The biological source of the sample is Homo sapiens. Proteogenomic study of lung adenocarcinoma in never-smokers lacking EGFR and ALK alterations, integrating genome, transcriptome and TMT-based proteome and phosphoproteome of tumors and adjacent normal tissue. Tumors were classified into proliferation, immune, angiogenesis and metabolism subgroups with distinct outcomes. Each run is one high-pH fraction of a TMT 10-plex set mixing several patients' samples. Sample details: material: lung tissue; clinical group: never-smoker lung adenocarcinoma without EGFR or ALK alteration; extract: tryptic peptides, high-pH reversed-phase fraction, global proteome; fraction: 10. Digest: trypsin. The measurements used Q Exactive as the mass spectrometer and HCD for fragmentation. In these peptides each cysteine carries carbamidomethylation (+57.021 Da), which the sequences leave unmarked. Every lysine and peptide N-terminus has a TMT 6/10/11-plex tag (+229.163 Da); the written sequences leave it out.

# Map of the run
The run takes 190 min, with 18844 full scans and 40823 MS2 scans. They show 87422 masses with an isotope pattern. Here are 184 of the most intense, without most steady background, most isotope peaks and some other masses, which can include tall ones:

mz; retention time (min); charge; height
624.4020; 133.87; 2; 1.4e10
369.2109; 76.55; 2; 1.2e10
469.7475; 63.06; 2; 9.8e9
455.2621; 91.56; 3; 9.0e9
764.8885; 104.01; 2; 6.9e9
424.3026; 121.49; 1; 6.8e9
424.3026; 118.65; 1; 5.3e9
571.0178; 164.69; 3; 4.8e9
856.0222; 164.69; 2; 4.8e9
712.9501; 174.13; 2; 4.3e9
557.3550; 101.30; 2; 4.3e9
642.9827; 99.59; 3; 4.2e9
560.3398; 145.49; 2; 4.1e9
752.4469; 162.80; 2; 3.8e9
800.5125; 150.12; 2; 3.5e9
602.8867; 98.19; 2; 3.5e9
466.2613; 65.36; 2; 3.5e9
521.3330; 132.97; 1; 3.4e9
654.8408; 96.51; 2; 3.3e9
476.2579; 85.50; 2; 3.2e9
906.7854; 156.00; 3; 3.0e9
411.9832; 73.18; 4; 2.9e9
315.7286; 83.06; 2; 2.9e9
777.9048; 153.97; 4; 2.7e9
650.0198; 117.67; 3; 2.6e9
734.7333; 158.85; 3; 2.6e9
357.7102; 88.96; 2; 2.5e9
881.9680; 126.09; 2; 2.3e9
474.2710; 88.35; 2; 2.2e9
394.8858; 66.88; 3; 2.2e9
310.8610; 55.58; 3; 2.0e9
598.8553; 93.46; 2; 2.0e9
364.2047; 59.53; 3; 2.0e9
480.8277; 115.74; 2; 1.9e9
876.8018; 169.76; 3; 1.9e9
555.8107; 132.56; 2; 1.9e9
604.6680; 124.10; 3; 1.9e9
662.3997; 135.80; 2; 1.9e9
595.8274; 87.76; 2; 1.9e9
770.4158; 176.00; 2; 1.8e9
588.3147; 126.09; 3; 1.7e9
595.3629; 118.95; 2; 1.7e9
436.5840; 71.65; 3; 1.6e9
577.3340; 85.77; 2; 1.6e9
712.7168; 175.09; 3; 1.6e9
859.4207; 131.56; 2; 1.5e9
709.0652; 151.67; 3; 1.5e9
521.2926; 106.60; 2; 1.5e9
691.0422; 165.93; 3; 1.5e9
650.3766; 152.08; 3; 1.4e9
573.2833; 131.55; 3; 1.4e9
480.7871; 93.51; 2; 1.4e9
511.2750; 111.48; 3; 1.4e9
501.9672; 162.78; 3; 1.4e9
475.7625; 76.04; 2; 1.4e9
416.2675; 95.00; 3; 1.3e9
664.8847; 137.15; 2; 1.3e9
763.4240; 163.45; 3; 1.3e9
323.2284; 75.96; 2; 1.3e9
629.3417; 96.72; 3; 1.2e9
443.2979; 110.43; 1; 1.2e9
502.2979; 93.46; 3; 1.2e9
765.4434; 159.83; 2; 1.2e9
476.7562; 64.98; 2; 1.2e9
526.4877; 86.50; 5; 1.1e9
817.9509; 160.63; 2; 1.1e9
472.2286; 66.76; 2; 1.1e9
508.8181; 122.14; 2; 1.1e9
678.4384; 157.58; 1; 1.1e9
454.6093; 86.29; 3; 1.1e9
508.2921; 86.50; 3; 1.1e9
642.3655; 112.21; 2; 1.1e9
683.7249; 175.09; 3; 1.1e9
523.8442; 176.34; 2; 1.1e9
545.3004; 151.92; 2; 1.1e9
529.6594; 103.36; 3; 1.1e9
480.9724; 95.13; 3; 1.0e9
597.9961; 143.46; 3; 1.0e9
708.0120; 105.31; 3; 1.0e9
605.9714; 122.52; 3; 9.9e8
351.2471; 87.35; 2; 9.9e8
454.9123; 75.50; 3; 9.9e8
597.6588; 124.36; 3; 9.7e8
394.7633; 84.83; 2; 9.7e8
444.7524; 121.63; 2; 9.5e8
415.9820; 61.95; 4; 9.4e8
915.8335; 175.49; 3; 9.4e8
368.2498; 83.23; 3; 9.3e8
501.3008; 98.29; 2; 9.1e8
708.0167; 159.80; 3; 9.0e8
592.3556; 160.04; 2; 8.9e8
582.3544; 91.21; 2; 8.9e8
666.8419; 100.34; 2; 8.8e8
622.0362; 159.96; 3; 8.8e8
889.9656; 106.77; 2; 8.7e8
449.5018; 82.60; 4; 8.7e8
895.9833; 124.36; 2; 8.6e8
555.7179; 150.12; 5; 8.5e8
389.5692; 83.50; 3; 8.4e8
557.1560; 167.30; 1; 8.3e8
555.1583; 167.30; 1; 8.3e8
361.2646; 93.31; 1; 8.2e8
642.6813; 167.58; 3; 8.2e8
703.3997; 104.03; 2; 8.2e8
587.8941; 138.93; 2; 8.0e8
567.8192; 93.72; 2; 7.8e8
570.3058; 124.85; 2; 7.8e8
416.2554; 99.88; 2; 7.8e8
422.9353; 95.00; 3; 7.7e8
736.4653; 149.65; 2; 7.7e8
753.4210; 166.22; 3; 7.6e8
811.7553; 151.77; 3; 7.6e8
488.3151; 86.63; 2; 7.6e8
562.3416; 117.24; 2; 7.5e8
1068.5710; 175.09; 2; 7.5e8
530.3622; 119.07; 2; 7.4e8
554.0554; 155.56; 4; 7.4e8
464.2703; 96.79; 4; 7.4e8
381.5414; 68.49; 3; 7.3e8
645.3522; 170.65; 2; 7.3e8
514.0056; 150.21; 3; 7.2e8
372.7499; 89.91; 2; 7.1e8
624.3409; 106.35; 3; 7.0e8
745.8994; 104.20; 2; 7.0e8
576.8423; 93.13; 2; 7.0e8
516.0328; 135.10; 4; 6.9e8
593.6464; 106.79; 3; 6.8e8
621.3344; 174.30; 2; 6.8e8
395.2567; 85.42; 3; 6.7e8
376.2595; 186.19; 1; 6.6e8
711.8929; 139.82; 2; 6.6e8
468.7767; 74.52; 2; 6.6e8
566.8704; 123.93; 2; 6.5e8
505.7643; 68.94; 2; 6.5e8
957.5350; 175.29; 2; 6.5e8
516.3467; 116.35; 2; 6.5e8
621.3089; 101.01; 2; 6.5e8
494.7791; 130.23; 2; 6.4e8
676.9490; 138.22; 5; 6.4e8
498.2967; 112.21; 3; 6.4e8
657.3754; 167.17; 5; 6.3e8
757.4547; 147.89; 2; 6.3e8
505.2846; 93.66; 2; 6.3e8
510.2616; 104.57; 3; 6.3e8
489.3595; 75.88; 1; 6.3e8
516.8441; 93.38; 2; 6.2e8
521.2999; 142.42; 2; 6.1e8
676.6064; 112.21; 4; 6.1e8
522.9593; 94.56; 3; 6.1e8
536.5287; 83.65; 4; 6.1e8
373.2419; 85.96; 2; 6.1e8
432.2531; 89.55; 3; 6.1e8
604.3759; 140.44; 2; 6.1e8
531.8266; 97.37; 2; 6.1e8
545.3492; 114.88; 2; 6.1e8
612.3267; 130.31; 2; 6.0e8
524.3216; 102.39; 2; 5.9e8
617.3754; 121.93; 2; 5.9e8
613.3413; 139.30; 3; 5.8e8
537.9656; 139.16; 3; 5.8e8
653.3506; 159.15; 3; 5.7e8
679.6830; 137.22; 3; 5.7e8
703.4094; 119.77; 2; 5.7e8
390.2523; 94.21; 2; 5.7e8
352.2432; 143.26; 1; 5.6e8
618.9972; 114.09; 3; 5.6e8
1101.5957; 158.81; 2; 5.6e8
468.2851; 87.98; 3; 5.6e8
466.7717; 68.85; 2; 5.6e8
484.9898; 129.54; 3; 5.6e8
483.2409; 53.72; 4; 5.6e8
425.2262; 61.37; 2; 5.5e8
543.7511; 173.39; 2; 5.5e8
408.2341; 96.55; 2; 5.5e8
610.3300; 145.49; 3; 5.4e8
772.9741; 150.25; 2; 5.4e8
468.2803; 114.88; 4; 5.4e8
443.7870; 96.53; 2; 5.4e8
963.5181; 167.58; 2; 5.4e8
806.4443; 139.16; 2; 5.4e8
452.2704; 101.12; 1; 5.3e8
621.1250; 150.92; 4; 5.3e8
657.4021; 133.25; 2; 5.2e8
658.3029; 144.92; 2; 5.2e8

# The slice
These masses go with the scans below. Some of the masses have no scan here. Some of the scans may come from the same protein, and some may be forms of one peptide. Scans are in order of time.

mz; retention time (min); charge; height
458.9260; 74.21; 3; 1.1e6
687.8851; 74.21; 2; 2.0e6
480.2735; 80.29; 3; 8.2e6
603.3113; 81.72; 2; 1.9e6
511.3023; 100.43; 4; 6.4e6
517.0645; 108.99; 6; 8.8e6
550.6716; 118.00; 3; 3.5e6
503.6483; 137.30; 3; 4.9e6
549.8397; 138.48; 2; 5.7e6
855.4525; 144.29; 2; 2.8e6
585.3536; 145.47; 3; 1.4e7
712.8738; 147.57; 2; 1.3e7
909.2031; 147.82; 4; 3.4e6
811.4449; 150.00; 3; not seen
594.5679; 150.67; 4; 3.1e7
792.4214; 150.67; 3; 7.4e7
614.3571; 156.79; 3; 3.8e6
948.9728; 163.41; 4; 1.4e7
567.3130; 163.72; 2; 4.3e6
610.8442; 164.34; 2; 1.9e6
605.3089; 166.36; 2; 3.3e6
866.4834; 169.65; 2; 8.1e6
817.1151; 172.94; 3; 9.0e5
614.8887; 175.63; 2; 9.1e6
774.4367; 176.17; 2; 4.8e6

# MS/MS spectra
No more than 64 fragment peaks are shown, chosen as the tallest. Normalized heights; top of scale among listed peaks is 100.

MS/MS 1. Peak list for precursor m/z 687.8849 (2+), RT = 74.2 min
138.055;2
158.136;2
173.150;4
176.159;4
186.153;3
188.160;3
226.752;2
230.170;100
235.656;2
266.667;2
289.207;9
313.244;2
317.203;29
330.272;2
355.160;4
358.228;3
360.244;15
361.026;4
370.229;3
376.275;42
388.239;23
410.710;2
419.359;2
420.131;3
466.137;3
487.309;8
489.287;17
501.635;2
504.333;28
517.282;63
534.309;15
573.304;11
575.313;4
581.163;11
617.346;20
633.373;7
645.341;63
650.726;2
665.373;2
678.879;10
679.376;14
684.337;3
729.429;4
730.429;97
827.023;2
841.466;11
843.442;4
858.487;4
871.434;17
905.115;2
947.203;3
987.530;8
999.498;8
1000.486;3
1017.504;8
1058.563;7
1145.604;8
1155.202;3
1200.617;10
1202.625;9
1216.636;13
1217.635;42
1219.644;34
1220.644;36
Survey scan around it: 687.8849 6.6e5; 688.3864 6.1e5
Peak annotations: 376.275 is y1 +K; 504.333 is y2 +Q; 633.373 is y3 +E; 730.429 is y4 +P; 858.487 is y5 +Q; 987.530 is y6 +E; 1058.563 is y7 +A; 317.203 is b1 +S; 388.239 is b2 +A; 517.282 is b3 +E; 645.341 is b4 +Q; 871.434 is b6 +PE; 999.498 is b7 +Q; 487.309 is y2-NH3; 841.466 is y5-NH3; 370.229 is b2-H2O; 289.207 is a1; 360.244 is a2; 489.287 is a3; 617.346 is a4; 843.442 is a6; 678.879 is p-H2O++; 679.376 is p-NH3++; 355.160 is internal-EQP; 230.170 is cleaved tag
Rank 1: SAEQPEQK
Confidence in the match: 99%
From: A-kinase anchor protein 12 (AKAP12, Q02952)

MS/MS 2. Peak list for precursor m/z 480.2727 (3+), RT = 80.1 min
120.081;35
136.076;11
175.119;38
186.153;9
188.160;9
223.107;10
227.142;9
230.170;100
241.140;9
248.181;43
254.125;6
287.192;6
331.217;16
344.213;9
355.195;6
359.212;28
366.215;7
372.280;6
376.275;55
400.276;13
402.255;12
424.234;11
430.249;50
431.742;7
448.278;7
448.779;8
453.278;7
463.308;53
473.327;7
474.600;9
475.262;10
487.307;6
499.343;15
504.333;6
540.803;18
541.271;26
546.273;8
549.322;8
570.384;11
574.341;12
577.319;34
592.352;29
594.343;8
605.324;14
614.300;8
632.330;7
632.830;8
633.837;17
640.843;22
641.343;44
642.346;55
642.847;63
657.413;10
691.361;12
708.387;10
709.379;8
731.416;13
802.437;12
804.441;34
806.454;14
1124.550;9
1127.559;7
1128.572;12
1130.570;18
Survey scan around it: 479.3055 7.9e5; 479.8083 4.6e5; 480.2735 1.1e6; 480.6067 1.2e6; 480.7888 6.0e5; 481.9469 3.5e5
Peak annotations: 376.275 is y1 +K; 463.308 is y2 +S; 592.352 is y3 +E; 540.803 is y7++; 359.212 is b1 +E; 430.249 is b2 +A; 577.319 is b3 +F; 691.361 is b4 +N; 424.234 is b5++ +R; 574.341 is y3-H2O; 366.215 is y4-NH3++; 331.217 is a1; 402.255 is a2; 549.322 is a3; 474.600 is p-NH3+++; 120.081 is Imm-F; 230.170 is cleaved tag
Rank 1: EAFNRESK
Confidence in the match: 99%
From: ATP-dependent RNA helicase DDX42 (DDX42, Q86XP3)

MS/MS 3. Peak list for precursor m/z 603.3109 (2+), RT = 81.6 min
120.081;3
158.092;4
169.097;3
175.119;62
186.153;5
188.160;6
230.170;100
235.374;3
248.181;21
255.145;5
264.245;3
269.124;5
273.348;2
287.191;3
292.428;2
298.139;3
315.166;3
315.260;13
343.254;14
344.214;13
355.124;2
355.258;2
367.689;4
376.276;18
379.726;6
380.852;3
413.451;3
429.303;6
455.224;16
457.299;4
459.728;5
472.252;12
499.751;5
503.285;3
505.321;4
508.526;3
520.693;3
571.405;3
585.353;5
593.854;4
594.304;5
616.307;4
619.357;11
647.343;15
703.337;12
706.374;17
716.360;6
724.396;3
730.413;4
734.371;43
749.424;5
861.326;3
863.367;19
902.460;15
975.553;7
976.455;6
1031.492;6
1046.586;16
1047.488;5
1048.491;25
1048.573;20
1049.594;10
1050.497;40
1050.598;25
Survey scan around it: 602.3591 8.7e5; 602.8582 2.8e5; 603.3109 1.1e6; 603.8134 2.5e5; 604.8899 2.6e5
Peak annotations: 175.119 is y1 +R; 472.252 is y4 +PAE; 616.307 is y6 +GS; 703.337 is y7 +S; 863.367 is y8 +C; 343.254 is b1 +L; 503.285 is b2 +C; 647.343 is b4 +SG; 734.371 is b5 +S; 902.460 is b7 +PA; 158.092 is y1-NH3; 455.224 is y4-NH3; 716.360 is b5-H2O; 315.260 is a1; 706.374 is a5; 594.304 is p-H2O++; 298.139 is internal-PAE; 230.170 is cleaved tag
Rank 1: LCSGSPAER
Confidence in the match: 99%
From: Thymidine phosphorylase (TYMP, P19971)

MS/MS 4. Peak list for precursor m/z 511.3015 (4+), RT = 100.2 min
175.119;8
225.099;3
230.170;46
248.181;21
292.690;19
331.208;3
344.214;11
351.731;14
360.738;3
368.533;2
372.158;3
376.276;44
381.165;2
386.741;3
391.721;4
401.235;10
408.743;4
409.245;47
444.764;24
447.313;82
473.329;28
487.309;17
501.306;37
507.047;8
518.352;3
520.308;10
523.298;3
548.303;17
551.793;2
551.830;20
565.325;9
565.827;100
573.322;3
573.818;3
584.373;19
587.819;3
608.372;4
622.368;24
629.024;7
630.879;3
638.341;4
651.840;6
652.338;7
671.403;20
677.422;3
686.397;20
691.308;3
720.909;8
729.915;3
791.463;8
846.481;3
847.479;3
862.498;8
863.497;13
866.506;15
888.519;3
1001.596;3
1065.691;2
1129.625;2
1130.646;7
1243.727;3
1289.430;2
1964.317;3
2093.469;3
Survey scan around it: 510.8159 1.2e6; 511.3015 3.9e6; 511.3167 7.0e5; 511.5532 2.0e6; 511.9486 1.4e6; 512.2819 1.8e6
Peak annotations: 376.276 is y1 +K; 447.313 is y2 +A; 584.373 is y3 +H; 292.690 is y3++; 671.403 is y4 +S; 351.731 is b2++ +KD; 409.245 is b3++ +D; 888.519 is b4 +A; 444.764 is b4++; 1001.596 is b5 +L; 501.306 is b5++; 1130.646 is b6 +E; 565.827 is b6++; 1243.727 is b7 +L; 622.368 is b7++; 686.397 is b8++ +Q; 729.915 is b9++ +S; 391.721 is y5-NH3++; 720.909 is b9-H2O++; 507.047 is p-NH3++++; 225.099 is internal-SH; 230.170 is cleaved tag
Rank 1: KDDALELQSHAK
Confidence in the match: 99%
From: A-kinase anchor protein 12 (AKAP12, Q02952)

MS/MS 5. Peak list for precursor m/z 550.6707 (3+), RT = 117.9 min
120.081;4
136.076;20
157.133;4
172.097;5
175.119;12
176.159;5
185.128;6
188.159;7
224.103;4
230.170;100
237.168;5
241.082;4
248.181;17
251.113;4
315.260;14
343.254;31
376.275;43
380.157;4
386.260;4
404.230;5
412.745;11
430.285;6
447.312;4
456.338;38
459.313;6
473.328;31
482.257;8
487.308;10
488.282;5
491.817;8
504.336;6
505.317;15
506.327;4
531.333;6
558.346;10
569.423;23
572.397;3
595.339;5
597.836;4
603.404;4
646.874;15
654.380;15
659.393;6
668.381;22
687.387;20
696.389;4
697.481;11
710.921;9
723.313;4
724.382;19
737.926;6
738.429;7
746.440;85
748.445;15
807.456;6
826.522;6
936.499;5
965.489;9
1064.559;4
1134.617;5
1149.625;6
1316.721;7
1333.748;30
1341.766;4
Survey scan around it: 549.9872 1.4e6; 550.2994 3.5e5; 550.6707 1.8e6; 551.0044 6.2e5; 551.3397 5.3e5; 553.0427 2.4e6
Peak annotations: 376.275 is y1 +K; 505.317 is y2 +E; 668.381 is y3 +Y; 412.745 is y4++ +R; 597.836 is y7++ +IQE; 654.380 is y8++ +L; 343.254 is b1 +I; 456.338 is b2 +L; 569.423 is b3 +I; 697.481 is b4 +Q; 826.522 is b5 +E; 491.817 is b6++ +R; 487.308 is y2-H2O; 807.456 is y4-NH3; 404.230 is y4-NH3++; 936.499 is y5-NH3; 1064.559 is y6-NH3; 315.260 is a1; 136.076 is Imm-Y; 230.170 is cleaved tag
Rank 1: ILIQERYEK
Confidence in the match: 99%
From: Splicing factor 3A subunit 1 (SF3A1, Q15459)

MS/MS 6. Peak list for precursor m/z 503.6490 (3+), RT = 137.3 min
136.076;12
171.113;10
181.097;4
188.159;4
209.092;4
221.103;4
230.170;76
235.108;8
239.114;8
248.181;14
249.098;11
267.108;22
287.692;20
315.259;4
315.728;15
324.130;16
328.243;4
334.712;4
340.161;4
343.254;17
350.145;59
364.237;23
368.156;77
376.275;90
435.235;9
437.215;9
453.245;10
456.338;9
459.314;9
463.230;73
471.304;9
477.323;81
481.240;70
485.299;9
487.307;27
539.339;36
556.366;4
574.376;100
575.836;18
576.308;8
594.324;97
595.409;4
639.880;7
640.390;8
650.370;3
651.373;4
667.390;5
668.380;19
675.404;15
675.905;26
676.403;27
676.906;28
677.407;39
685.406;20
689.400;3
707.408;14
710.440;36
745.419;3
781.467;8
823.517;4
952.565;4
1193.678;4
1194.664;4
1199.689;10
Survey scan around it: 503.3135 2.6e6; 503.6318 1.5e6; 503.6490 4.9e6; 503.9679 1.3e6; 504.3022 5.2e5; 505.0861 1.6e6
Peak annotations: 376.275 is y1 +K; 539.339 is y2 +Y; 668.380 is y3 +E; 781.467 is y4 +L; 343.254 is b1 +L; 456.338 is b2 +L; 364.237 is b4++ +RD; 485.299 is b6++ +LE; 650.370 is y3-H2O; 595.409 is b3-NH3; 710.440 is b4-NH3; 823.517 is b5-NH3; 952.565 is b6-NH3; 315.259 is a1; 136.076 is Imm-Y; 230.170 is cleaved tag; 651.373 is y3-H2O iso1
Rank 1: LLRDLEYK with an M+1 precursor
Confidence in the match: 99%
From: Tripartite motif-containing protein 26 (TRIM26, Q12899)

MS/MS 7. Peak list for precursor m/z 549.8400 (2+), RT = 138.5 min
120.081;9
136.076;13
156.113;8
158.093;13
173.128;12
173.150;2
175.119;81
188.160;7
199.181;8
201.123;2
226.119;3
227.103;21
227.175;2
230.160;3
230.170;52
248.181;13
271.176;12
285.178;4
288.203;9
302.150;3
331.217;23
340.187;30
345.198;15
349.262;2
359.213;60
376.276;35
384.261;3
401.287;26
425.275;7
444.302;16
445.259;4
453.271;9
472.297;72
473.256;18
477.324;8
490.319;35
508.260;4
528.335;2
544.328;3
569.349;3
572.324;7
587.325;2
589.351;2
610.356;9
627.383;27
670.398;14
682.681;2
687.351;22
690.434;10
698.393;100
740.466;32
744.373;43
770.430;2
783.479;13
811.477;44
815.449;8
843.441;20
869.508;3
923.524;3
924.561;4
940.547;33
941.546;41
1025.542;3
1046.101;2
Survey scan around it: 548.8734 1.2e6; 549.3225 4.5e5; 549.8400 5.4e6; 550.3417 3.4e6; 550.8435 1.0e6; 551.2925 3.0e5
Peak annotations: 175.119 is y1 +R; 288.203 is y2 +I; 401.287 is y3 +L; 627.383 is y5 +PE; 740.466 is y6 +L; 359.213 is b1 +Q[+0.9840]; 472.297 is b2 +L; 569.349 is b3 +P; 698.393 is b4 +E; 811.477 is b5 +L; 924.561 is b6 +I; 158.093 is y1-NH3; 271.176 is y2-NH3; 384.261 is y3-NH3; 610.356 is y5-NH3; 331.217 is a1; 444.302 is a2; 670.398 is a4; 783.479 is a5; 199.181 is internal-LI-CO; 227.103 is internal-PE; 227.175 is internal-LI; 340.187 is internal-LPE; 453.271 is internal-LPEL; 230.170 is cleaved tag
Rank 1: Q[+0.9840]LPELIR
Confidence in the match: 85%
Could also be: Q[+0.9840]LPEILR [10%]
From: Thymidine phosphorylase (TYMP, P19971) (or a close relative)

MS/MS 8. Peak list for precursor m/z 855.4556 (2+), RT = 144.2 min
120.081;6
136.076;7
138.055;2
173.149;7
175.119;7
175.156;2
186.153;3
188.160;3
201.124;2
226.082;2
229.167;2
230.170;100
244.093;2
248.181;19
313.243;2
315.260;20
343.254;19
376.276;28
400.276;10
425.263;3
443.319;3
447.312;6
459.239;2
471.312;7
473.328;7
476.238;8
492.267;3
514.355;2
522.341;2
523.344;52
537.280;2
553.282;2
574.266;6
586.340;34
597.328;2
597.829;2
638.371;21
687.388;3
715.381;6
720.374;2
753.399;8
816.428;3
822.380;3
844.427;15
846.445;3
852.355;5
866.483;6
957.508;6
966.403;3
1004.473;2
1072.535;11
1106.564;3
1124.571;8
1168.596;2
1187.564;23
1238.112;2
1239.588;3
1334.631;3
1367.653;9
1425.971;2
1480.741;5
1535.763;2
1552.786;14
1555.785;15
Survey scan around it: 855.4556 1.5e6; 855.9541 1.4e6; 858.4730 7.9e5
Peak annotations: 376.276 is y1 +K; 523.344 is y2 +F; 638.371 is y3 +D; 753.399 is y4 +D; 866.483 is y5 +I; 1124.571 is y7 +EE; 1239.588 is y8 +D; 1367.653 is y10 +GA; 343.254 is b1 +I; 400.276 is b2 +G; 471.312 is b3 +A; 586.340 is b4 +D; 715.381 is b5 +E; 844.427 is b6 +E; 957.508 is b7 +I; 1072.535 is b8 +D; 1187.564 is b9 +D; 1334.631 is b10 +F; 1106.564 is y7-H2O; 315.260 is a1; 443.319 is a3; 687.388 is a5; 816.428 is a6; 846.445 is p-H2O++; 244.093 is internal-GAD; 120.081 is Imm-F; 230.170 is cleaved tag
Rank 1: IGADEEIDDFK
Confidence in the match: 99%
From: Peptidyl-prolyl cis-trans isomerase-like 4 (PPIL4, Q8WUA2)

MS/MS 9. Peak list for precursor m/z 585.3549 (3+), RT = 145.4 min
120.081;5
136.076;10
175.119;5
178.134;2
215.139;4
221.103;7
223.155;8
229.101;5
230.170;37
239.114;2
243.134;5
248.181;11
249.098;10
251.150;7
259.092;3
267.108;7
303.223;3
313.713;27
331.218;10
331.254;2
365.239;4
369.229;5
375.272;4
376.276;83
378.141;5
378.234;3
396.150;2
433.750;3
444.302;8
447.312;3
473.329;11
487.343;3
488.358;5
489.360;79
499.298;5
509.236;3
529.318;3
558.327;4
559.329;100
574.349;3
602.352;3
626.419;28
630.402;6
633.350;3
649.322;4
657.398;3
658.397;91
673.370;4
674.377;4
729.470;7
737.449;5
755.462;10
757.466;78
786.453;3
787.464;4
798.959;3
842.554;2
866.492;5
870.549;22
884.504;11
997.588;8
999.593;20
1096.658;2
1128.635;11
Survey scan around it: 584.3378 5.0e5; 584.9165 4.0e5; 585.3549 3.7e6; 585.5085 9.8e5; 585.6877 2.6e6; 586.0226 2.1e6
Peak annotations: 376.276 is y1 +K; 489.360 is y2 +L; 626.419 is y3 +H; 313.713 is y3++; 755.462 is y4 +E; 378.234 is y4++; 884.504 is y5 +E; 997.588 is y6 +L; 499.298 is y6++; 1096.658 is y7 +V; 331.218 is b1 +T; 444.302 is b2 +L; 559.329 is b3 +D; 658.397 is b4 +V; 757.466 is b5 +V; 870.549 is b6 +L; 999.593 is b7 +E; 1128.635 is b8 +E; 633.350 is b9++ +H; 737.449 is y4-H2O; 369.229 is y4-H2O++; 866.492 is y5-H2O; 433.750 is y5-H2O++; 303.223 is a1; 630.402 is a4; 729.470 is a5; 842.554 is a6; 215.139 is internal-LE-CO; 223.155 is internal-HL-CO; 239.114 is internal-EH-CO; 243.134 is internal-LE; 249.098 is internal-EH-H2O; 251.150 is internal-HL; 259.092 is internal-EE; 267.108 is internal-EH; 378.141 is internal-EEH-H2O; 396.150 is internal-EEH; 509.236 is internal-LEEH; 230.170 is cleaved tag
Rank 1: TLDVVLEEHLK
Confidence in the match: 99%
From: HEAT repeat-containing protein 1 (HEATR1, Q9H583)

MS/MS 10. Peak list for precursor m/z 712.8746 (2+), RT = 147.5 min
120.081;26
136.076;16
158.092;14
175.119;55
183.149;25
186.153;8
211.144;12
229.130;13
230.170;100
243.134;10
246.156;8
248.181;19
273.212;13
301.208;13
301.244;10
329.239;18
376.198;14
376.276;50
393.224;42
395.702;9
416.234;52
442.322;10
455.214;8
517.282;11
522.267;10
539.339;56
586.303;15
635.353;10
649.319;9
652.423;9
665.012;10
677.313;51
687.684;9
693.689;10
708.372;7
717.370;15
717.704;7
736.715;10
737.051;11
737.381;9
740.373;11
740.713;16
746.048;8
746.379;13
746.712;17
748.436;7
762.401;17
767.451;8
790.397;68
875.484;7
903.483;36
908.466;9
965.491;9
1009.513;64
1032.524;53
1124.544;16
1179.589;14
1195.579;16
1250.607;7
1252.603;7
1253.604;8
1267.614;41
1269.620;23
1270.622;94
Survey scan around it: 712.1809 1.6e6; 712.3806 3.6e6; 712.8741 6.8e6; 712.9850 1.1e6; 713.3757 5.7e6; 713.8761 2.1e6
Peak annotations: 175.119 is y1 +R; 246.156 is y2 +A; 393.224 is y3 +F; 522.267 is y4 +E; 635.353 is y5 +L; 748.436 is y6 +L; 908.466 is y7 +C; 1009.513 is y8 +T; 1124.544 is y9 +D; 301.208 is b1 +A; 416.234 is b2 +D; 517.282 is b3 +T; 677.313 is b4 +C; 790.397 is b5 +L; 903.483 is b6 +L; 1032.524 is b7 +E; 1179.589 is b8 +F; 158.092 is y1-NH3; 229.130 is y2-NH3; 376.198 is y3-NH3; 273.212 is a1; 649.319 is a4; 762.401 is a5; 875.484 is a6; 243.134 is internal-LE; 120.081 is Imm-F; 230.170 is cleaved tag
Rank 1: ADTCLLEFAR
Confidence in the match: 99%
From: Lysophosphatidylcholine acyltransferase 1 (LPCAT1, Q8NF37)

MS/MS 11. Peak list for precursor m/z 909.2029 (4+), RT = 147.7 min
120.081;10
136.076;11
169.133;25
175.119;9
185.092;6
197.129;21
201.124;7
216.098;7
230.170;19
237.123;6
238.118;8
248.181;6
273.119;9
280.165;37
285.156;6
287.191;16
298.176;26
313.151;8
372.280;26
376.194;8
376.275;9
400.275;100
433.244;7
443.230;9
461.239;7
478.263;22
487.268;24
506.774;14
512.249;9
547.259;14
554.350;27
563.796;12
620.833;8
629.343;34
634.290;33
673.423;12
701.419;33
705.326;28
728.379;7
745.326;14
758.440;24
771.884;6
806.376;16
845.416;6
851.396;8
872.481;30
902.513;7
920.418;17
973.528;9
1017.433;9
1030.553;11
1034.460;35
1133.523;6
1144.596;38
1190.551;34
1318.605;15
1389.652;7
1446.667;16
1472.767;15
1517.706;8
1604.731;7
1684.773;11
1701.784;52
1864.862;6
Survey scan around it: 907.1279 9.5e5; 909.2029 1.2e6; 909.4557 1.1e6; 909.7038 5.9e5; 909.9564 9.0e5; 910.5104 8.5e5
Peak annotations: 175.119 is y1 +R; 376.194 is y3 +NS; 547.259 is y5 +GN; 634.290 is y6 +S; 705.326 is y7 +A; 806.376 is y8 +T; 920.418 is y9 +N; 1034.460 is y10 +N; 1133.523 is y11 +V; 1190.551 is y12 +G; 1318.605 is y13 +Q; 1389.652 is y14 +A; 1446.667 is y15 +G; 1517.706 is y16 +A; 1604.731 is y17 +S; 1701.784 is y18 +P; 851.396 is y18++; 1864.862 is y19 +Y; 287.191 is b1 +G; 400.275 is b2 +I; 554.350 is b4 +PG; 701.419 is b5 +F; 758.440 is b6 +G; 872.481 is b7 +N; 973.528 is b8 +T; 1030.553 is b9 +G; 1144.596 is b10 +N; 1472.767 is b14; 1017.433 is y10-NH3; 1684.773 is y18-NH3; 372.280 is a2; 673.423 is a5; 169.133 is internal-PV-CO; 185.092 is internal-PS; 197.129 is internal-PV; 201.124 is internal-IS; 216.098 is internal-NT; 273.119 is internal-GNT; 280.165 is internal-PVT-H2O; 285.156 is internal-GNI; 298.176 is internal-PVT; 313.151 is internal-SGAP; 461.239 is internal-PVTY; 512.249 is internal-PSAGAQ; 120.081 is Imm-F; 136.076 is Imm-Y; 230.170 is cleaved tag
Rank 1: GIPGFGNTGNISGAPVTYPSAGAQGVNNTASGNNSR
Confidence in the match: 99%
From: ATP-dependent RNA helicase DDX42 (DDX42, Q86XP3)

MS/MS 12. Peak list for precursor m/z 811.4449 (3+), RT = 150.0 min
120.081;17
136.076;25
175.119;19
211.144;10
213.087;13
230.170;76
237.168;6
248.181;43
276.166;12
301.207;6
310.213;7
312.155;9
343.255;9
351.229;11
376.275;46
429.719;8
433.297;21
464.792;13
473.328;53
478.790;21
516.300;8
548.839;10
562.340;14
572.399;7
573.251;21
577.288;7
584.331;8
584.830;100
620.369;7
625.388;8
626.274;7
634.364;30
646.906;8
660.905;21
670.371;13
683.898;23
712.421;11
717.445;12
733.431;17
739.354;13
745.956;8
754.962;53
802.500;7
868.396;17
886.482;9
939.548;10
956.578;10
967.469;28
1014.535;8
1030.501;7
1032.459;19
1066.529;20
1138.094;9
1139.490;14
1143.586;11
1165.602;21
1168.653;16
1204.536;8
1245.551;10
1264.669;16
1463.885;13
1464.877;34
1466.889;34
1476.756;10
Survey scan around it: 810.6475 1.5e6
Peak annotations: 175.119 is y1 +R; 626.274 is y4 +CQY; 739.354 is y5 +L; 868.396 is y6 +E; 967.469 is y7 +V; 1066.529 is y8 +V; 1165.602 is y9 +V; 1264.669 is y10 +V; 1476.756 is y12 +PD; 956.578 is b6; 478.790 is b6++; 1168.653 is b8 +PD; 584.830 is b8++; 634.364 is b9++ +V; 683.898 is b10++ +V; 733.431 is b11++ +V; 712.421 is b4-NH3; 939.548 is b6-NH3; 312.155 is internal-PDV; 136.076 is Imm-Y; 230.170 is cleaved tag
Rank 1: TIREVQPDVVVVELCQYR
Confidence in the match: 98%
From: TraB domain-containing protein (TRABD, Q9H4I3)

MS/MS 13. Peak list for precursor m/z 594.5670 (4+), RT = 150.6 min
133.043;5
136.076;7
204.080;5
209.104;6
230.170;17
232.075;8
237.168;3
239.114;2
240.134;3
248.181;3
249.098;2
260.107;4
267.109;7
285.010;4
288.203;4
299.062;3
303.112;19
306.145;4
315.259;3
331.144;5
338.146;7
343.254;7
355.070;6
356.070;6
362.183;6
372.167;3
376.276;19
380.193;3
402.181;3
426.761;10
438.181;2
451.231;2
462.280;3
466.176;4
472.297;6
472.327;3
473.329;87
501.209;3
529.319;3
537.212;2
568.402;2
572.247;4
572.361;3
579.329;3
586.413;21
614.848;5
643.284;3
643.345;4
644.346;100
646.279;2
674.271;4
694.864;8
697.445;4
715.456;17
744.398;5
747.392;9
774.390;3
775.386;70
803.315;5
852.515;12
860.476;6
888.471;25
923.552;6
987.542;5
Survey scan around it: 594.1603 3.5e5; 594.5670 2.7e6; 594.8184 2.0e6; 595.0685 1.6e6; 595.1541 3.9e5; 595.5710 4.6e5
Peak annotations: 376.276 is y1 +K; 473.329 is y2 +P; 237.168 is y2++; 586.413 is y3 +L; 715.456 is y4 +E; 852.515 is y5 +H; 426.761 is y5++; 923.552 is y6 +A; 462.280 is y6++; 579.329 is y8++ +AY; 614.848 is y9++ +A; 694.864 is y10++ +C; 744.398 is y11++ +V; 343.254 is b1 +I; 472.297 is b2 +E; 529.319 is b3 +G; 644.346 is b4 +D; 775.386 is b5 +M; 888.471 is b6 +I; 987.542 is b7 +V; 568.402 is y3-H2O; 697.445 is y4-H2O; 315.259 is a1; 747.392 is a5; 860.476 is a6; 204.080 is internal-CA-CO; 209.104 is internal-AH; 232.075 is internal-CA; 239.114 is internal-HE-CO; 249.098 is internal-HE-H2O; 260.107 is internal-VC; 267.109 is internal-HE; 303.112 is internal-CAA; 306.145 is internal-AAY; 331.144 is internal-VCA; 338.146 is internal-AHE; 362.183 is internal-HEL-H2O; 372.167 is internal-YAH; 380.193 is internal-HEL; 402.181 is internal-VCAA; 451.231 is internal-AHEL; 466.176 is internal-CAAY; 501.209 is internal-YAHE; 133.043 is Imm-C(cam); 136.076 is Imm-Y; 230.170 is cleaved tag
Rank 1: IEGDMIVCAAYAHELPK
Confidence in the match: 99%
From: Large ribosomal subunit protein uL18 (RPL5, P46777)

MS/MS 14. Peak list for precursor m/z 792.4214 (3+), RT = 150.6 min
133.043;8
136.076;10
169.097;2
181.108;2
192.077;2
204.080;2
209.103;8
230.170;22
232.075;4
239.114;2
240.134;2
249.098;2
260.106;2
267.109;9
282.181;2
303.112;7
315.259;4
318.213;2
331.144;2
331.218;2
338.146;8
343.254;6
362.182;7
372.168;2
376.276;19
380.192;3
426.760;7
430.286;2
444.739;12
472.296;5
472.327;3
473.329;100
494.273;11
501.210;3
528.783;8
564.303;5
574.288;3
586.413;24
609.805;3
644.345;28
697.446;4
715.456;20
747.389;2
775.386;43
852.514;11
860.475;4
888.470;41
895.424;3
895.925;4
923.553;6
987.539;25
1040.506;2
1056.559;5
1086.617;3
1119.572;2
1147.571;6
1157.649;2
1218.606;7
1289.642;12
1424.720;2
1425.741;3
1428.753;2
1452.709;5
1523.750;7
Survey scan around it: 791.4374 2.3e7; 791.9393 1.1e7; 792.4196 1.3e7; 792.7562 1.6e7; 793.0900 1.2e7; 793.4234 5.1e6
The same neutral mass as scan 13, in a different charge state and at about the same time. Recurring here: scan 13's b7, y1, y2, y3, y4, y5, y5++ and y6.
Peak annotations: 376.276 is y1 +K; 473.329 is y2 +P; 586.413 is y3 +L; 715.456 is y4 +E; 852.514 is y5 +H; 426.760 is y5++; 923.553 is y6 +A; 1086.617 is y7 +Y; 1157.649 is y8 +A; 343.254 is b1 +I; 472.296 is b2 +E; 644.345 is b4 +GD; 775.386 is b5 +M; 888.470 is b6 +I; 987.539 is b7 +V; 1147.571 is b8 +C; 1218.606 is b9 +A; 1289.642 is b10 +A; 1452.709 is b11 +Y; 1523.750 is b12 +A; 895.424 is b14++ +HE; 697.446 is y4-H2O; 315.259 is a1; 747.389 is a5; 860.475 is a6; 1119.572 is a8; 1424.720 is a11; 181.108 is internal-AH-CO; 204.080 is internal-CA-CO; 209.103 is internal-AH; 232.075 is internal-CA; 239.114 is internal-HE-CO; 249.098 is internal-HE-H2O; 260.106 is internal-VC; 267.109 is internal-HE; 303.112 is internal-CAA; 331.144 is internal-VCA; 338.146 is internal-AHE; 362.182 is internal-HEL-H2O; 372.168 is internal-YAH; 380.192 is internal-HEL; 501.210 is internal-YAHE; 133.043 is Imm-C(cam); 136.076 is Imm-Y; 230.170 is cleaved tag; 895.925 is b14++ iso1
Rank 1: IEGDMIVCAAYAHELPK
Confidence in the match: 99%
From: Large ribosomal subunit protein uL18 (RPL5, P46777)

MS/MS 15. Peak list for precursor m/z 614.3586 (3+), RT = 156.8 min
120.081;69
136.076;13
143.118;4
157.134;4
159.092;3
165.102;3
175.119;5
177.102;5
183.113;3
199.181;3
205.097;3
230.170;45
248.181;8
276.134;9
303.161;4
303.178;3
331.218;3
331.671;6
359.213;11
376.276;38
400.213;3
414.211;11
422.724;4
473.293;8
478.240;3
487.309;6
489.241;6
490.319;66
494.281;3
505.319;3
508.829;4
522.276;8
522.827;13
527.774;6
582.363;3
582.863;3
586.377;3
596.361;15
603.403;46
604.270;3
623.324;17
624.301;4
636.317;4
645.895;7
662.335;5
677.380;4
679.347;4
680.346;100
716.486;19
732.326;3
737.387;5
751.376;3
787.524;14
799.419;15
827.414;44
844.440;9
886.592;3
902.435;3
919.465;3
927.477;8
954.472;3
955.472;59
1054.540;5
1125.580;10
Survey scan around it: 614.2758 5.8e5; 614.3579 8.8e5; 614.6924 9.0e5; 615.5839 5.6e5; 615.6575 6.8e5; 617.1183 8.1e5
Peak annotations: 376.276 is y1 +K; 490.319 is y2 +N; 603.403 is y3 +L; 716.486 is y4 +L; 787.524 is y5 +A; 886.592 is y6 +V; 359.213 is b1 +E; 522.276 is b2 +Y; 623.324 is b3 +T; 680.346 is b4 +G; 827.414 is b5 +F; 955.472 is b6 +Q; 1054.540 is b7 +V; 1125.580 is b8 +A; 473.293 is y2-NH3; 586.377 is y3-NH3; 662.335 is b4-H2O; 331.218 is a1; 494.281 is a2; 799.419 is a5; 927.477 is a6; 177.102 is internal-GF-CO; 205.097 is internal-GF; 276.134 is internal-FQ; 120.081 is Imm-F; 136.076 is Imm-Y; 230.170 is cleaved tag
Rank 1: EYTGFQVALLNK
Confidence in the match: 99%
From: Integrator complex subunit 6 (INTS6, Q9UL03)

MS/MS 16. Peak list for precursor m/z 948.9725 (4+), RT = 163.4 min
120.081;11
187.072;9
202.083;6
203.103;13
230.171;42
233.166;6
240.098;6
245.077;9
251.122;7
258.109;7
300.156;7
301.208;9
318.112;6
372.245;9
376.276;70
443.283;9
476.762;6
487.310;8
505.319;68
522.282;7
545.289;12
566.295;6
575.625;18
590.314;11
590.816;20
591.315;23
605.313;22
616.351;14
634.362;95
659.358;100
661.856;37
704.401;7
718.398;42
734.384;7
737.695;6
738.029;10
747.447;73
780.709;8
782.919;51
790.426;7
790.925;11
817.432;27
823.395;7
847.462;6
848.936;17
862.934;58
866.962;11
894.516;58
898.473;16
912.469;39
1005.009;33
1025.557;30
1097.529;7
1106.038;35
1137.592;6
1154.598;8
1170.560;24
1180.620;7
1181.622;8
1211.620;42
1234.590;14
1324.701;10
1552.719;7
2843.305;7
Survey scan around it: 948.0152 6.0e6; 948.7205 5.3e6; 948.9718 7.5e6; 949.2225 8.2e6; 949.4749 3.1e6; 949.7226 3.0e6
Peak annotations: 376.276 is y1 +K; 505.319 is y2 +E; 634.362 is y3 +E; 747.447 is y4 +L; 894.516 is y5 +F; 1025.557 is y6 +M; 1154.598 is y7 +E; 1211.620 is y8 +G; 1324.701 is y9 +L; 301.208 is b1 +A; 372.245 is b2 +A; 443.283 is b3 +A; 659.358 is b5 +TD; 476.762 is b7++ +HR; 605.313 is b9++ +QE; 661.856 is b10++ +L; 718.398 is b11++ +I; 782.919 is b12++ +E; 522.282 is b12+++; 862.934 is b13++ +C; 575.625 is b13+++; 912.469 is b14++ +V; 1005.009 is b16++ +AN; 1106.038 is b18++ +SD; 737.695 is b18+++; 1170.560 is b19++ +E; 780.709 is b19+++; 1234.590 is b20++ +Q; 823.395 is b20+++; 487.310 is y2-H2O; 616.351 is y3-H2O; 1097.529 is b18-NH3++; 187.072 is internal-GE; 202.083 is internal-NS; 240.098 is internal-QE-H2O; 245.077 is internal-DE; 258.109 is internal-QE; 300.156 is internal-LGE; 318.112 is internal-GEM; 120.081 is Imm-F; 230.171 is cleaved tag; 738.029 is b18+++ iso1
Rank 1: AAATDHRQELIECVANSDEQLGEMFLEEK with an M+1 precursor
Confidence in the match: 99%
From: Elongation factor G, mitochondrial (GFM1, Q96RP9)

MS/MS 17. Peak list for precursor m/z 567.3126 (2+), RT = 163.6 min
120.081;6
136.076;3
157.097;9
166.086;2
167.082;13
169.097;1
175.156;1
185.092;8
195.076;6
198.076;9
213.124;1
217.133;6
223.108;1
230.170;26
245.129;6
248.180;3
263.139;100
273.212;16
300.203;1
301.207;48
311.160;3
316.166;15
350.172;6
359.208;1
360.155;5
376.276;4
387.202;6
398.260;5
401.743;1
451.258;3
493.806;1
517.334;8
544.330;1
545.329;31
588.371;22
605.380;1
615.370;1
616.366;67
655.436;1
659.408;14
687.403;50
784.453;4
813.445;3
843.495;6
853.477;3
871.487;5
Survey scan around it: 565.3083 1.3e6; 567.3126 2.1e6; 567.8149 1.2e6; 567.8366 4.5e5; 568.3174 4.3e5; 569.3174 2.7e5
Peak annotations: 166.086 is y1 +F; 263.139 is y2 +P; 350.172 is y3 +S; 301.207 is b1 +A; 398.260 is b2 +P; 545.329 is b3 +F; 616.366 is b4 +A; 687.403 is b5 +A; 784.453 is b6 +P; 871.487 is b7 +S; 245.129 is y2-H2O; 853.477 is b7-H2O; 273.212 is a1; 517.334 is a3; 588.371 is a4; 659.408 is a5; 843.495 is a7; 157.097 is internal-PS-CO; 167.082 is internal-PS-H2O; 169.097 is internal-AP; 185.092 is internal-PS; 316.166 is internal-PFA; 387.202 is internal-PFAA; 120.081 is Imm-F; 230.170 is cleaved tag
Rank 1: APFAAPSPF
Confidence in the match: 99%
From: Thymidine phosphorylase (TYMP, P19971)

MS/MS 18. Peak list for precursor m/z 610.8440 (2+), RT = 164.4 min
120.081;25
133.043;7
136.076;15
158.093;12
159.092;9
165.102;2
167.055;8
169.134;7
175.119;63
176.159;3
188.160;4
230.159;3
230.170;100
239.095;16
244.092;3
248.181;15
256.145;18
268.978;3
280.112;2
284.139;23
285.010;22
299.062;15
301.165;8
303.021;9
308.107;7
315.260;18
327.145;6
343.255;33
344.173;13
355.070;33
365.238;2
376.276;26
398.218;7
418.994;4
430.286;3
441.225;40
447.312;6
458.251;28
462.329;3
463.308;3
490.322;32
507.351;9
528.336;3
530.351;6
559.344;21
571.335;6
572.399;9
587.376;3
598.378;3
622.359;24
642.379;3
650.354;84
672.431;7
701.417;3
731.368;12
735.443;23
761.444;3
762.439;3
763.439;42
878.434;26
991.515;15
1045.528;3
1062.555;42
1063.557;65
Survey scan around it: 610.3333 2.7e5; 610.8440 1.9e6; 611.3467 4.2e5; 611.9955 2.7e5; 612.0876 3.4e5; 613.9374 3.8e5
Peak annotations: 175.119 is y1 +R; 458.251 is y3 +PW; 571.335 is y4 +I; 731.368 is y5 +C; 878.434 is y6 +F; 343.255 is b1 +L; 490.322 is b2 +F; 650.354 is b3 +C; 763.439 is b4 +I; 158.093 is y1-NH3; 344.173 is y2-NH3; 441.225 is y3-NH3; 315.260 is a1; 462.329 is a2; 622.359 is a3; 735.443 is a4; 256.145 is internal-PW-CO; 280.112 is internal-FC-CO; 284.139 is internal-PW; 308.107 is internal-FC; 120.081 is Imm-F; 133.043 is Imm-C(cam); 159.092 is Imm-W; 230.170 is cleaved tag
Rank 1: LFCIPWR
Confidence in the match: 95%
From: Interferon regulatory factor 5 (IRF5, Q13568)

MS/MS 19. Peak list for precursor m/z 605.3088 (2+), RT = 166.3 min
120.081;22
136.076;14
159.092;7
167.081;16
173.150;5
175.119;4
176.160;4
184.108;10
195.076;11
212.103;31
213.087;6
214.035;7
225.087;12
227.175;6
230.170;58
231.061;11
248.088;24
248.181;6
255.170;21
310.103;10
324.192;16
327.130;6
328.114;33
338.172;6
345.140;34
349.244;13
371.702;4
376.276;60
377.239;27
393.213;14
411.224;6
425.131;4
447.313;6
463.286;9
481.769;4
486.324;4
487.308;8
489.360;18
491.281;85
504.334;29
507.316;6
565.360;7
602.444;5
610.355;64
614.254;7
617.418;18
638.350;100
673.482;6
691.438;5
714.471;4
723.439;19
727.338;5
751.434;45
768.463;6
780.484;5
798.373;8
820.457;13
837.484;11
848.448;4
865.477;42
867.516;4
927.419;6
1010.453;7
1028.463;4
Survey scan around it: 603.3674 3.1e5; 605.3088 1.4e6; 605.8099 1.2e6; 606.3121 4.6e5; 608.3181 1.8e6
Peak annotations: 248.088 is y2 +ND; 345.140 is y3 +P; 377.239 is b1 +F; 491.281 is b2 +N; 638.350 is b3 +F; 751.434 is b4 +L; 865.477 is b5 +N; 231.061 is y2-NH3; 327.130 is y3-H2O; 328.114 is y3-NH3; 848.448 is b5-NH3; 349.244 is a1; 463.286 is a2; 610.355 is a3; 723.439 is a4; 837.484 is a5; 184.108 is internal-NP-CO; 212.103 is internal-NP; 120.081 is Imm-F; 230.170 is cleaved tag
Rank 1: FNFLNPND
Confidence in the match: 99%
From: Splicing factor 3A subunit 1 (SF3A1, Q15459)

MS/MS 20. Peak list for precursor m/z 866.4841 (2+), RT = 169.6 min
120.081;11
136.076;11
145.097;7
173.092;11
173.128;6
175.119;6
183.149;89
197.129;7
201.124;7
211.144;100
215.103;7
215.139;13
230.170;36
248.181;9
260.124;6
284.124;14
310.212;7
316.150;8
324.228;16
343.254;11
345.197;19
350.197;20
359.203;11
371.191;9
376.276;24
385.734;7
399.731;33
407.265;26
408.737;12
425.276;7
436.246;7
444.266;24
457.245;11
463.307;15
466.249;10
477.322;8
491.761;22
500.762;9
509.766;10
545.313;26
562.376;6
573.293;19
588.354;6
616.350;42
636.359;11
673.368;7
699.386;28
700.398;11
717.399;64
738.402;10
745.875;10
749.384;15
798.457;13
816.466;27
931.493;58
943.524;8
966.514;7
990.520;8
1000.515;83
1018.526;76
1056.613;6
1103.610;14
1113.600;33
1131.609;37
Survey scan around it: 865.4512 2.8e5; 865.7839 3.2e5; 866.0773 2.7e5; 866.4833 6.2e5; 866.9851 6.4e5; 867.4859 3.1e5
Peak annotations: 345.197 is b1 +D; 444.266 is b2 +V; 545.313 is b3 +T; 616.350 is b4 +A; 717.399 is b5 +T; 816.466 is b6 +V; 931.493 is b7 +D; 1018.526 is b8 +S; 1131.609 is b9 +L; 260.124 is y3-H2O; 699.386 is b5-H2O; 798.457 is b6-H2O; 1000.515 is b8-H2O; 1113.600 is b9-H2O; 588.354 is a4; 1103.610 is a9; 145.097 is internal-TA-CO; 173.092 is internal-TA; 173.128 is internal-VT-CO; 183.149 is internal-LP-CO; 197.129 is internal-IT-H2O; 201.124 is internal-VT; 211.144 is internal-LP; 215.103 is internal-VD; 215.139 is internal-IT; 316.150 is internal-TVD; 324.228 is internal-LPL; 425.276 is internal-PLIT; 230.170 is cleaved tag
Rank 1: DVTATVDSLPLITAS
Confidence in the match: 99%
From: Thymidine phosphorylase (TYMP, P19971)

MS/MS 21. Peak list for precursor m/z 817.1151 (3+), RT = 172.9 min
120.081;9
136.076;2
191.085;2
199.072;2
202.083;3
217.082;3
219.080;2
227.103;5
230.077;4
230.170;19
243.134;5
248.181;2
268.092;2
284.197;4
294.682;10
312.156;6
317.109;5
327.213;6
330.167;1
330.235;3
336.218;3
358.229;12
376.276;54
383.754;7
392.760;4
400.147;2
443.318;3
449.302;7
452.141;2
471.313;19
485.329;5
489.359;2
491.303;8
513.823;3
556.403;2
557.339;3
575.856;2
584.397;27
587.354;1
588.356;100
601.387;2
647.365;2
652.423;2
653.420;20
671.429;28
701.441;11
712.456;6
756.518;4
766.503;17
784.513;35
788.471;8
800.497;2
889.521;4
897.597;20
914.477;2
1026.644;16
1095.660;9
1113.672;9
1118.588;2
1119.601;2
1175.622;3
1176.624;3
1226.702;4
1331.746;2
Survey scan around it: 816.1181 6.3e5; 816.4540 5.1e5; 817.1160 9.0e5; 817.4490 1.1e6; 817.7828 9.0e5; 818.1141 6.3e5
Peak annotations: 376.276 is y1 +K; 491.303 is y2 +D; 588.356 is y3 +P; 294.682 is y3++; 701.441 is y4 +L; 788.471 is y5 +S; 889.521 is y6 +T; 1118.588 is y8 +ND; 358.229 is b1 +Q; 471.313 is b2 +I; 584.397 is b3 +I; 671.429 is b4 +S; 784.513 is b5 +I; 897.597 is b6 +L; 1026.644 is b7 +E; 1113.672 is b8 +S; 1331.746 is b10 +MS; 653.420 is b4-H2O; 766.503 is b5-H2O; 1095.660 is b8-H2O; 1226.702 is b9-H2O; 330.235 is a1; 443.318 is a2; 556.403 is a3; 756.518 is a5; 191.085 is internal-SM-CO; 199.072 is internal-ES-H2O; 202.083 is internal-SN; 217.082 is internal-ES; 219.080 is internal-SM; 230.077 is internal-ND; 243.134 is internal-LE; 312.156 is internal-LES-H2O; 317.109 is internal-SND; 330.167 is internal-LES; 230.170 is cleaved tag; 1119.601 is y8 iso1
Rank 1: QIISILESMSNDTSLPDK
Confidence in the match: 99%
From: Mitogen-activated protein kinase kinase kinase 20 (MAP3K20, Q9NYL2)

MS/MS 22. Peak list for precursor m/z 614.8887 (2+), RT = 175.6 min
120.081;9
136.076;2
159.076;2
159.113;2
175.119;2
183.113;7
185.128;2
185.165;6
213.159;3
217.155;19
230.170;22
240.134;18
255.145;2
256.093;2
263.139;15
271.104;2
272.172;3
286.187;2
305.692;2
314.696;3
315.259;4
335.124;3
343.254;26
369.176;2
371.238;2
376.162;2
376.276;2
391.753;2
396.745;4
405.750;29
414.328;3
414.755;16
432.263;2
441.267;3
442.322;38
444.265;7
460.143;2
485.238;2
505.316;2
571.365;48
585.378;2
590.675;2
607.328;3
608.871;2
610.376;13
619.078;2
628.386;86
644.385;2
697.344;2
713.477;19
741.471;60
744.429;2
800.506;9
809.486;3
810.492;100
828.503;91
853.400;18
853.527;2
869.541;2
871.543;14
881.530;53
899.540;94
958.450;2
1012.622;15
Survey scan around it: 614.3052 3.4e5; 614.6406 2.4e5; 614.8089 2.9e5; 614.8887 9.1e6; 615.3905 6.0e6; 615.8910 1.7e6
Peak annotations: 217.155 is y2 +VV; 343.254 is b1 +L; 442.322 is b2 +V; 571.365 is b3 +E; 628.386 is b4 +G; 741.471 is b5 +L; 828.503 is b6 +S; 899.540 is b7 +A; 1012.622 is b8 +L; 610.376 is b4-H2O; 810.492 is b6-H2O; 881.530 is b7-H2O; 315.259 is a1; 414.328 is a2; 713.477 is a5; 800.506 is a6; 871.543 is a7; 159.076 is internal-SA; 185.128 is internal-AL; 185.165 is internal-LV-CO; 213.159 is internal-LV; 230.170 is cleaved tag
Rank 1: LVEGLSALVV
Confidence in the match: 99%
From: Thymidine phosphorylase (TYMP, P19971)

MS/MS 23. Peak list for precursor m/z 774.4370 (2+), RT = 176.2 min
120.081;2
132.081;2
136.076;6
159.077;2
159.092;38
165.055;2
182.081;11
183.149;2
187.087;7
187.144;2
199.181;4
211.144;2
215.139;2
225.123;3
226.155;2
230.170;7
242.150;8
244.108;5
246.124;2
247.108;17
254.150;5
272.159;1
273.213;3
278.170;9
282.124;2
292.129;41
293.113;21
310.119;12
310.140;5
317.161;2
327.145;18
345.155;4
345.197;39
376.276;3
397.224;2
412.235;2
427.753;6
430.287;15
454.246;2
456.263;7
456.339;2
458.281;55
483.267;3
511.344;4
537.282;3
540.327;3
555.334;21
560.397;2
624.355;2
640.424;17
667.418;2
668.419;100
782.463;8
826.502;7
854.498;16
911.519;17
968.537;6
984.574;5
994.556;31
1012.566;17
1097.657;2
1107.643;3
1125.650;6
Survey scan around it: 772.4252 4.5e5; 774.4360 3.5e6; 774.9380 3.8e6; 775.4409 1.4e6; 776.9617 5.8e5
Peak annotations: 182.081 is y1 +Y; 310.140 is y2 +Q; 345.197 is b1 +D; 458.281 is b2 +I; 555.334 is b3 +P; 668.419 is b4 +I; 854.498 is b5 +W; 911.519 is b6 +G; 1012.566 is b7 +T; 1125.650 is b8 +L; 292.129 is y2-H2O; 293.113 is y2-NH3; 994.556 is b7-H2O; 1107.643 is b8-H2O; 430.287 is a2; 640.424 is a4; 826.502 is a5; 984.574 is a7; 1097.657 is a8; 159.077 is internal-GT; 183.149 is internal-IP-CO; 187.144 is internal-TL-CO; 211.144 is internal-IP; 215.139 is internal-TL; 242.150 is internal-IQ; 244.108 is internal-WG; 254.150 is internal-GTL-H2O; 272.159 is internal-GTL; 327.145 is internal-WGT-H2O; 345.155 is internal-WGT; 397.224 is internal-PIW; 454.246 is internal-PIWG; 136.076 is Imm-Y; 159.092 is Imm-W; 230.170 is cleaved tag
Rank 1: DIPIWGTLIQY
Confidence in the match: 99%
From: Lysophosphatidylcholine acyltransferase 1 (LPCAT1, Q8NF37)

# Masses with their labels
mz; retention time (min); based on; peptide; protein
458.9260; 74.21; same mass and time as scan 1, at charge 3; SAEQPEQK; AKAP12
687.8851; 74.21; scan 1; SAEQPEQK; AKAP12
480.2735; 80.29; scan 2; EAFNRESK; DDX42
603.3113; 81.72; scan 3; LCSGSPAER; TYMP
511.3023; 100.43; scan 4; KDDALELQSHAK; AKAP12
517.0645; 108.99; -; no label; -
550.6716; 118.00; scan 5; ILIQERYEK; SF3A1
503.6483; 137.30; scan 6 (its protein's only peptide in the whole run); LLRDLEYK with an M+1 precursor; TRIM26 (rests on one peptide)
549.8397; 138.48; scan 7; Q[+0.9840]LPELIR; TYMP (or a close relative)
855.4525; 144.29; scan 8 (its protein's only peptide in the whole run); IGADEEIDDFK; PPIL4 (rests on one peptide)
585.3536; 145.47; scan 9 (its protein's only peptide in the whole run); TLDVVLEEHLK; HEATR1 (rests on one peptide)
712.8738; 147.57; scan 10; ADTCLLEFAR; LPCAT1
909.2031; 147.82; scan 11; GIPGFGNTGNISGAPVTYPSAGAQGVNNTASGNNSR; DDX42
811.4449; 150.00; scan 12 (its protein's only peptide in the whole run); TIREVQPDVVVVELCQYR; TRABD (rests on one peptide)
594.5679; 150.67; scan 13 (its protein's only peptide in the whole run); IEGDMIVCAAYAHELPK; RPL5 (rests on one peptide)
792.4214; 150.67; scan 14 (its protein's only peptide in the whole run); IEGDMIVCAAYAHELPK; RPL5 (rests on one peptide)
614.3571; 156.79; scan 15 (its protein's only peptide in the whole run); EYTGFQVALLNK; INTS6 (rests on one peptide)
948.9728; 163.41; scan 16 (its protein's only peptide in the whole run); AAATDHRQELIECVANSDEQLGEMFLEEK with an M+1 precursor; GFM1 (rests on one peptide)
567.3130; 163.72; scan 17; APFAAPSPF; TYMP
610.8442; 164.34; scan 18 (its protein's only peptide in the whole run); LFCIPWR; IRF5 (rests on one peptide)
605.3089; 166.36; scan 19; FNFLNPND; SF3A1
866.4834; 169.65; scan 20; DVTATVDSLPLITAS; TYMP
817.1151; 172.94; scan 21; QIISILESMSNDTSLPDK; MAP3K20
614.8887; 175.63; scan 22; LVEGLSALVV; TYMP
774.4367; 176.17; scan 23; DIPIWGTLIQY; LPCAT1

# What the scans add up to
- Scans 1 and 4: 2 peptides of A-kinase anchor protein 12 (AKAP12, Q02952). These scans cover residues 868-875 and 1316-1327 of its 1782 residues.
- Scans 2 and 11: 2 peptides of ATP-dependent RNA helicase DDX42 (DDX42, Q86XP3). These scans cover residues 762-797 and 888-895 of its 938 residues.
- Scans 3, 7, 17, 20 and 22: 5 peptides of Thymidine phosphorylase (TYMP, P19971). These scans cover residues 35-41, 203-217, 223-232, 360-368 and 465-473 of its 482 residues. 1 of the peptides could also come from a close relative.
- Scans 5 and 19: 2 peptides of Splicing factor 3A subunit 1 (SF3A1, Q15459). These scans cover residues 81-88 and 308-316 of its 793 residues.
- Scans 10 and 23: 2 peptides of Lysophosphatidylcholine acyltransferase 1 (LPCAT1, Q8NF37). These scans cover residues 159-169 and 327-336 of its 534 residues.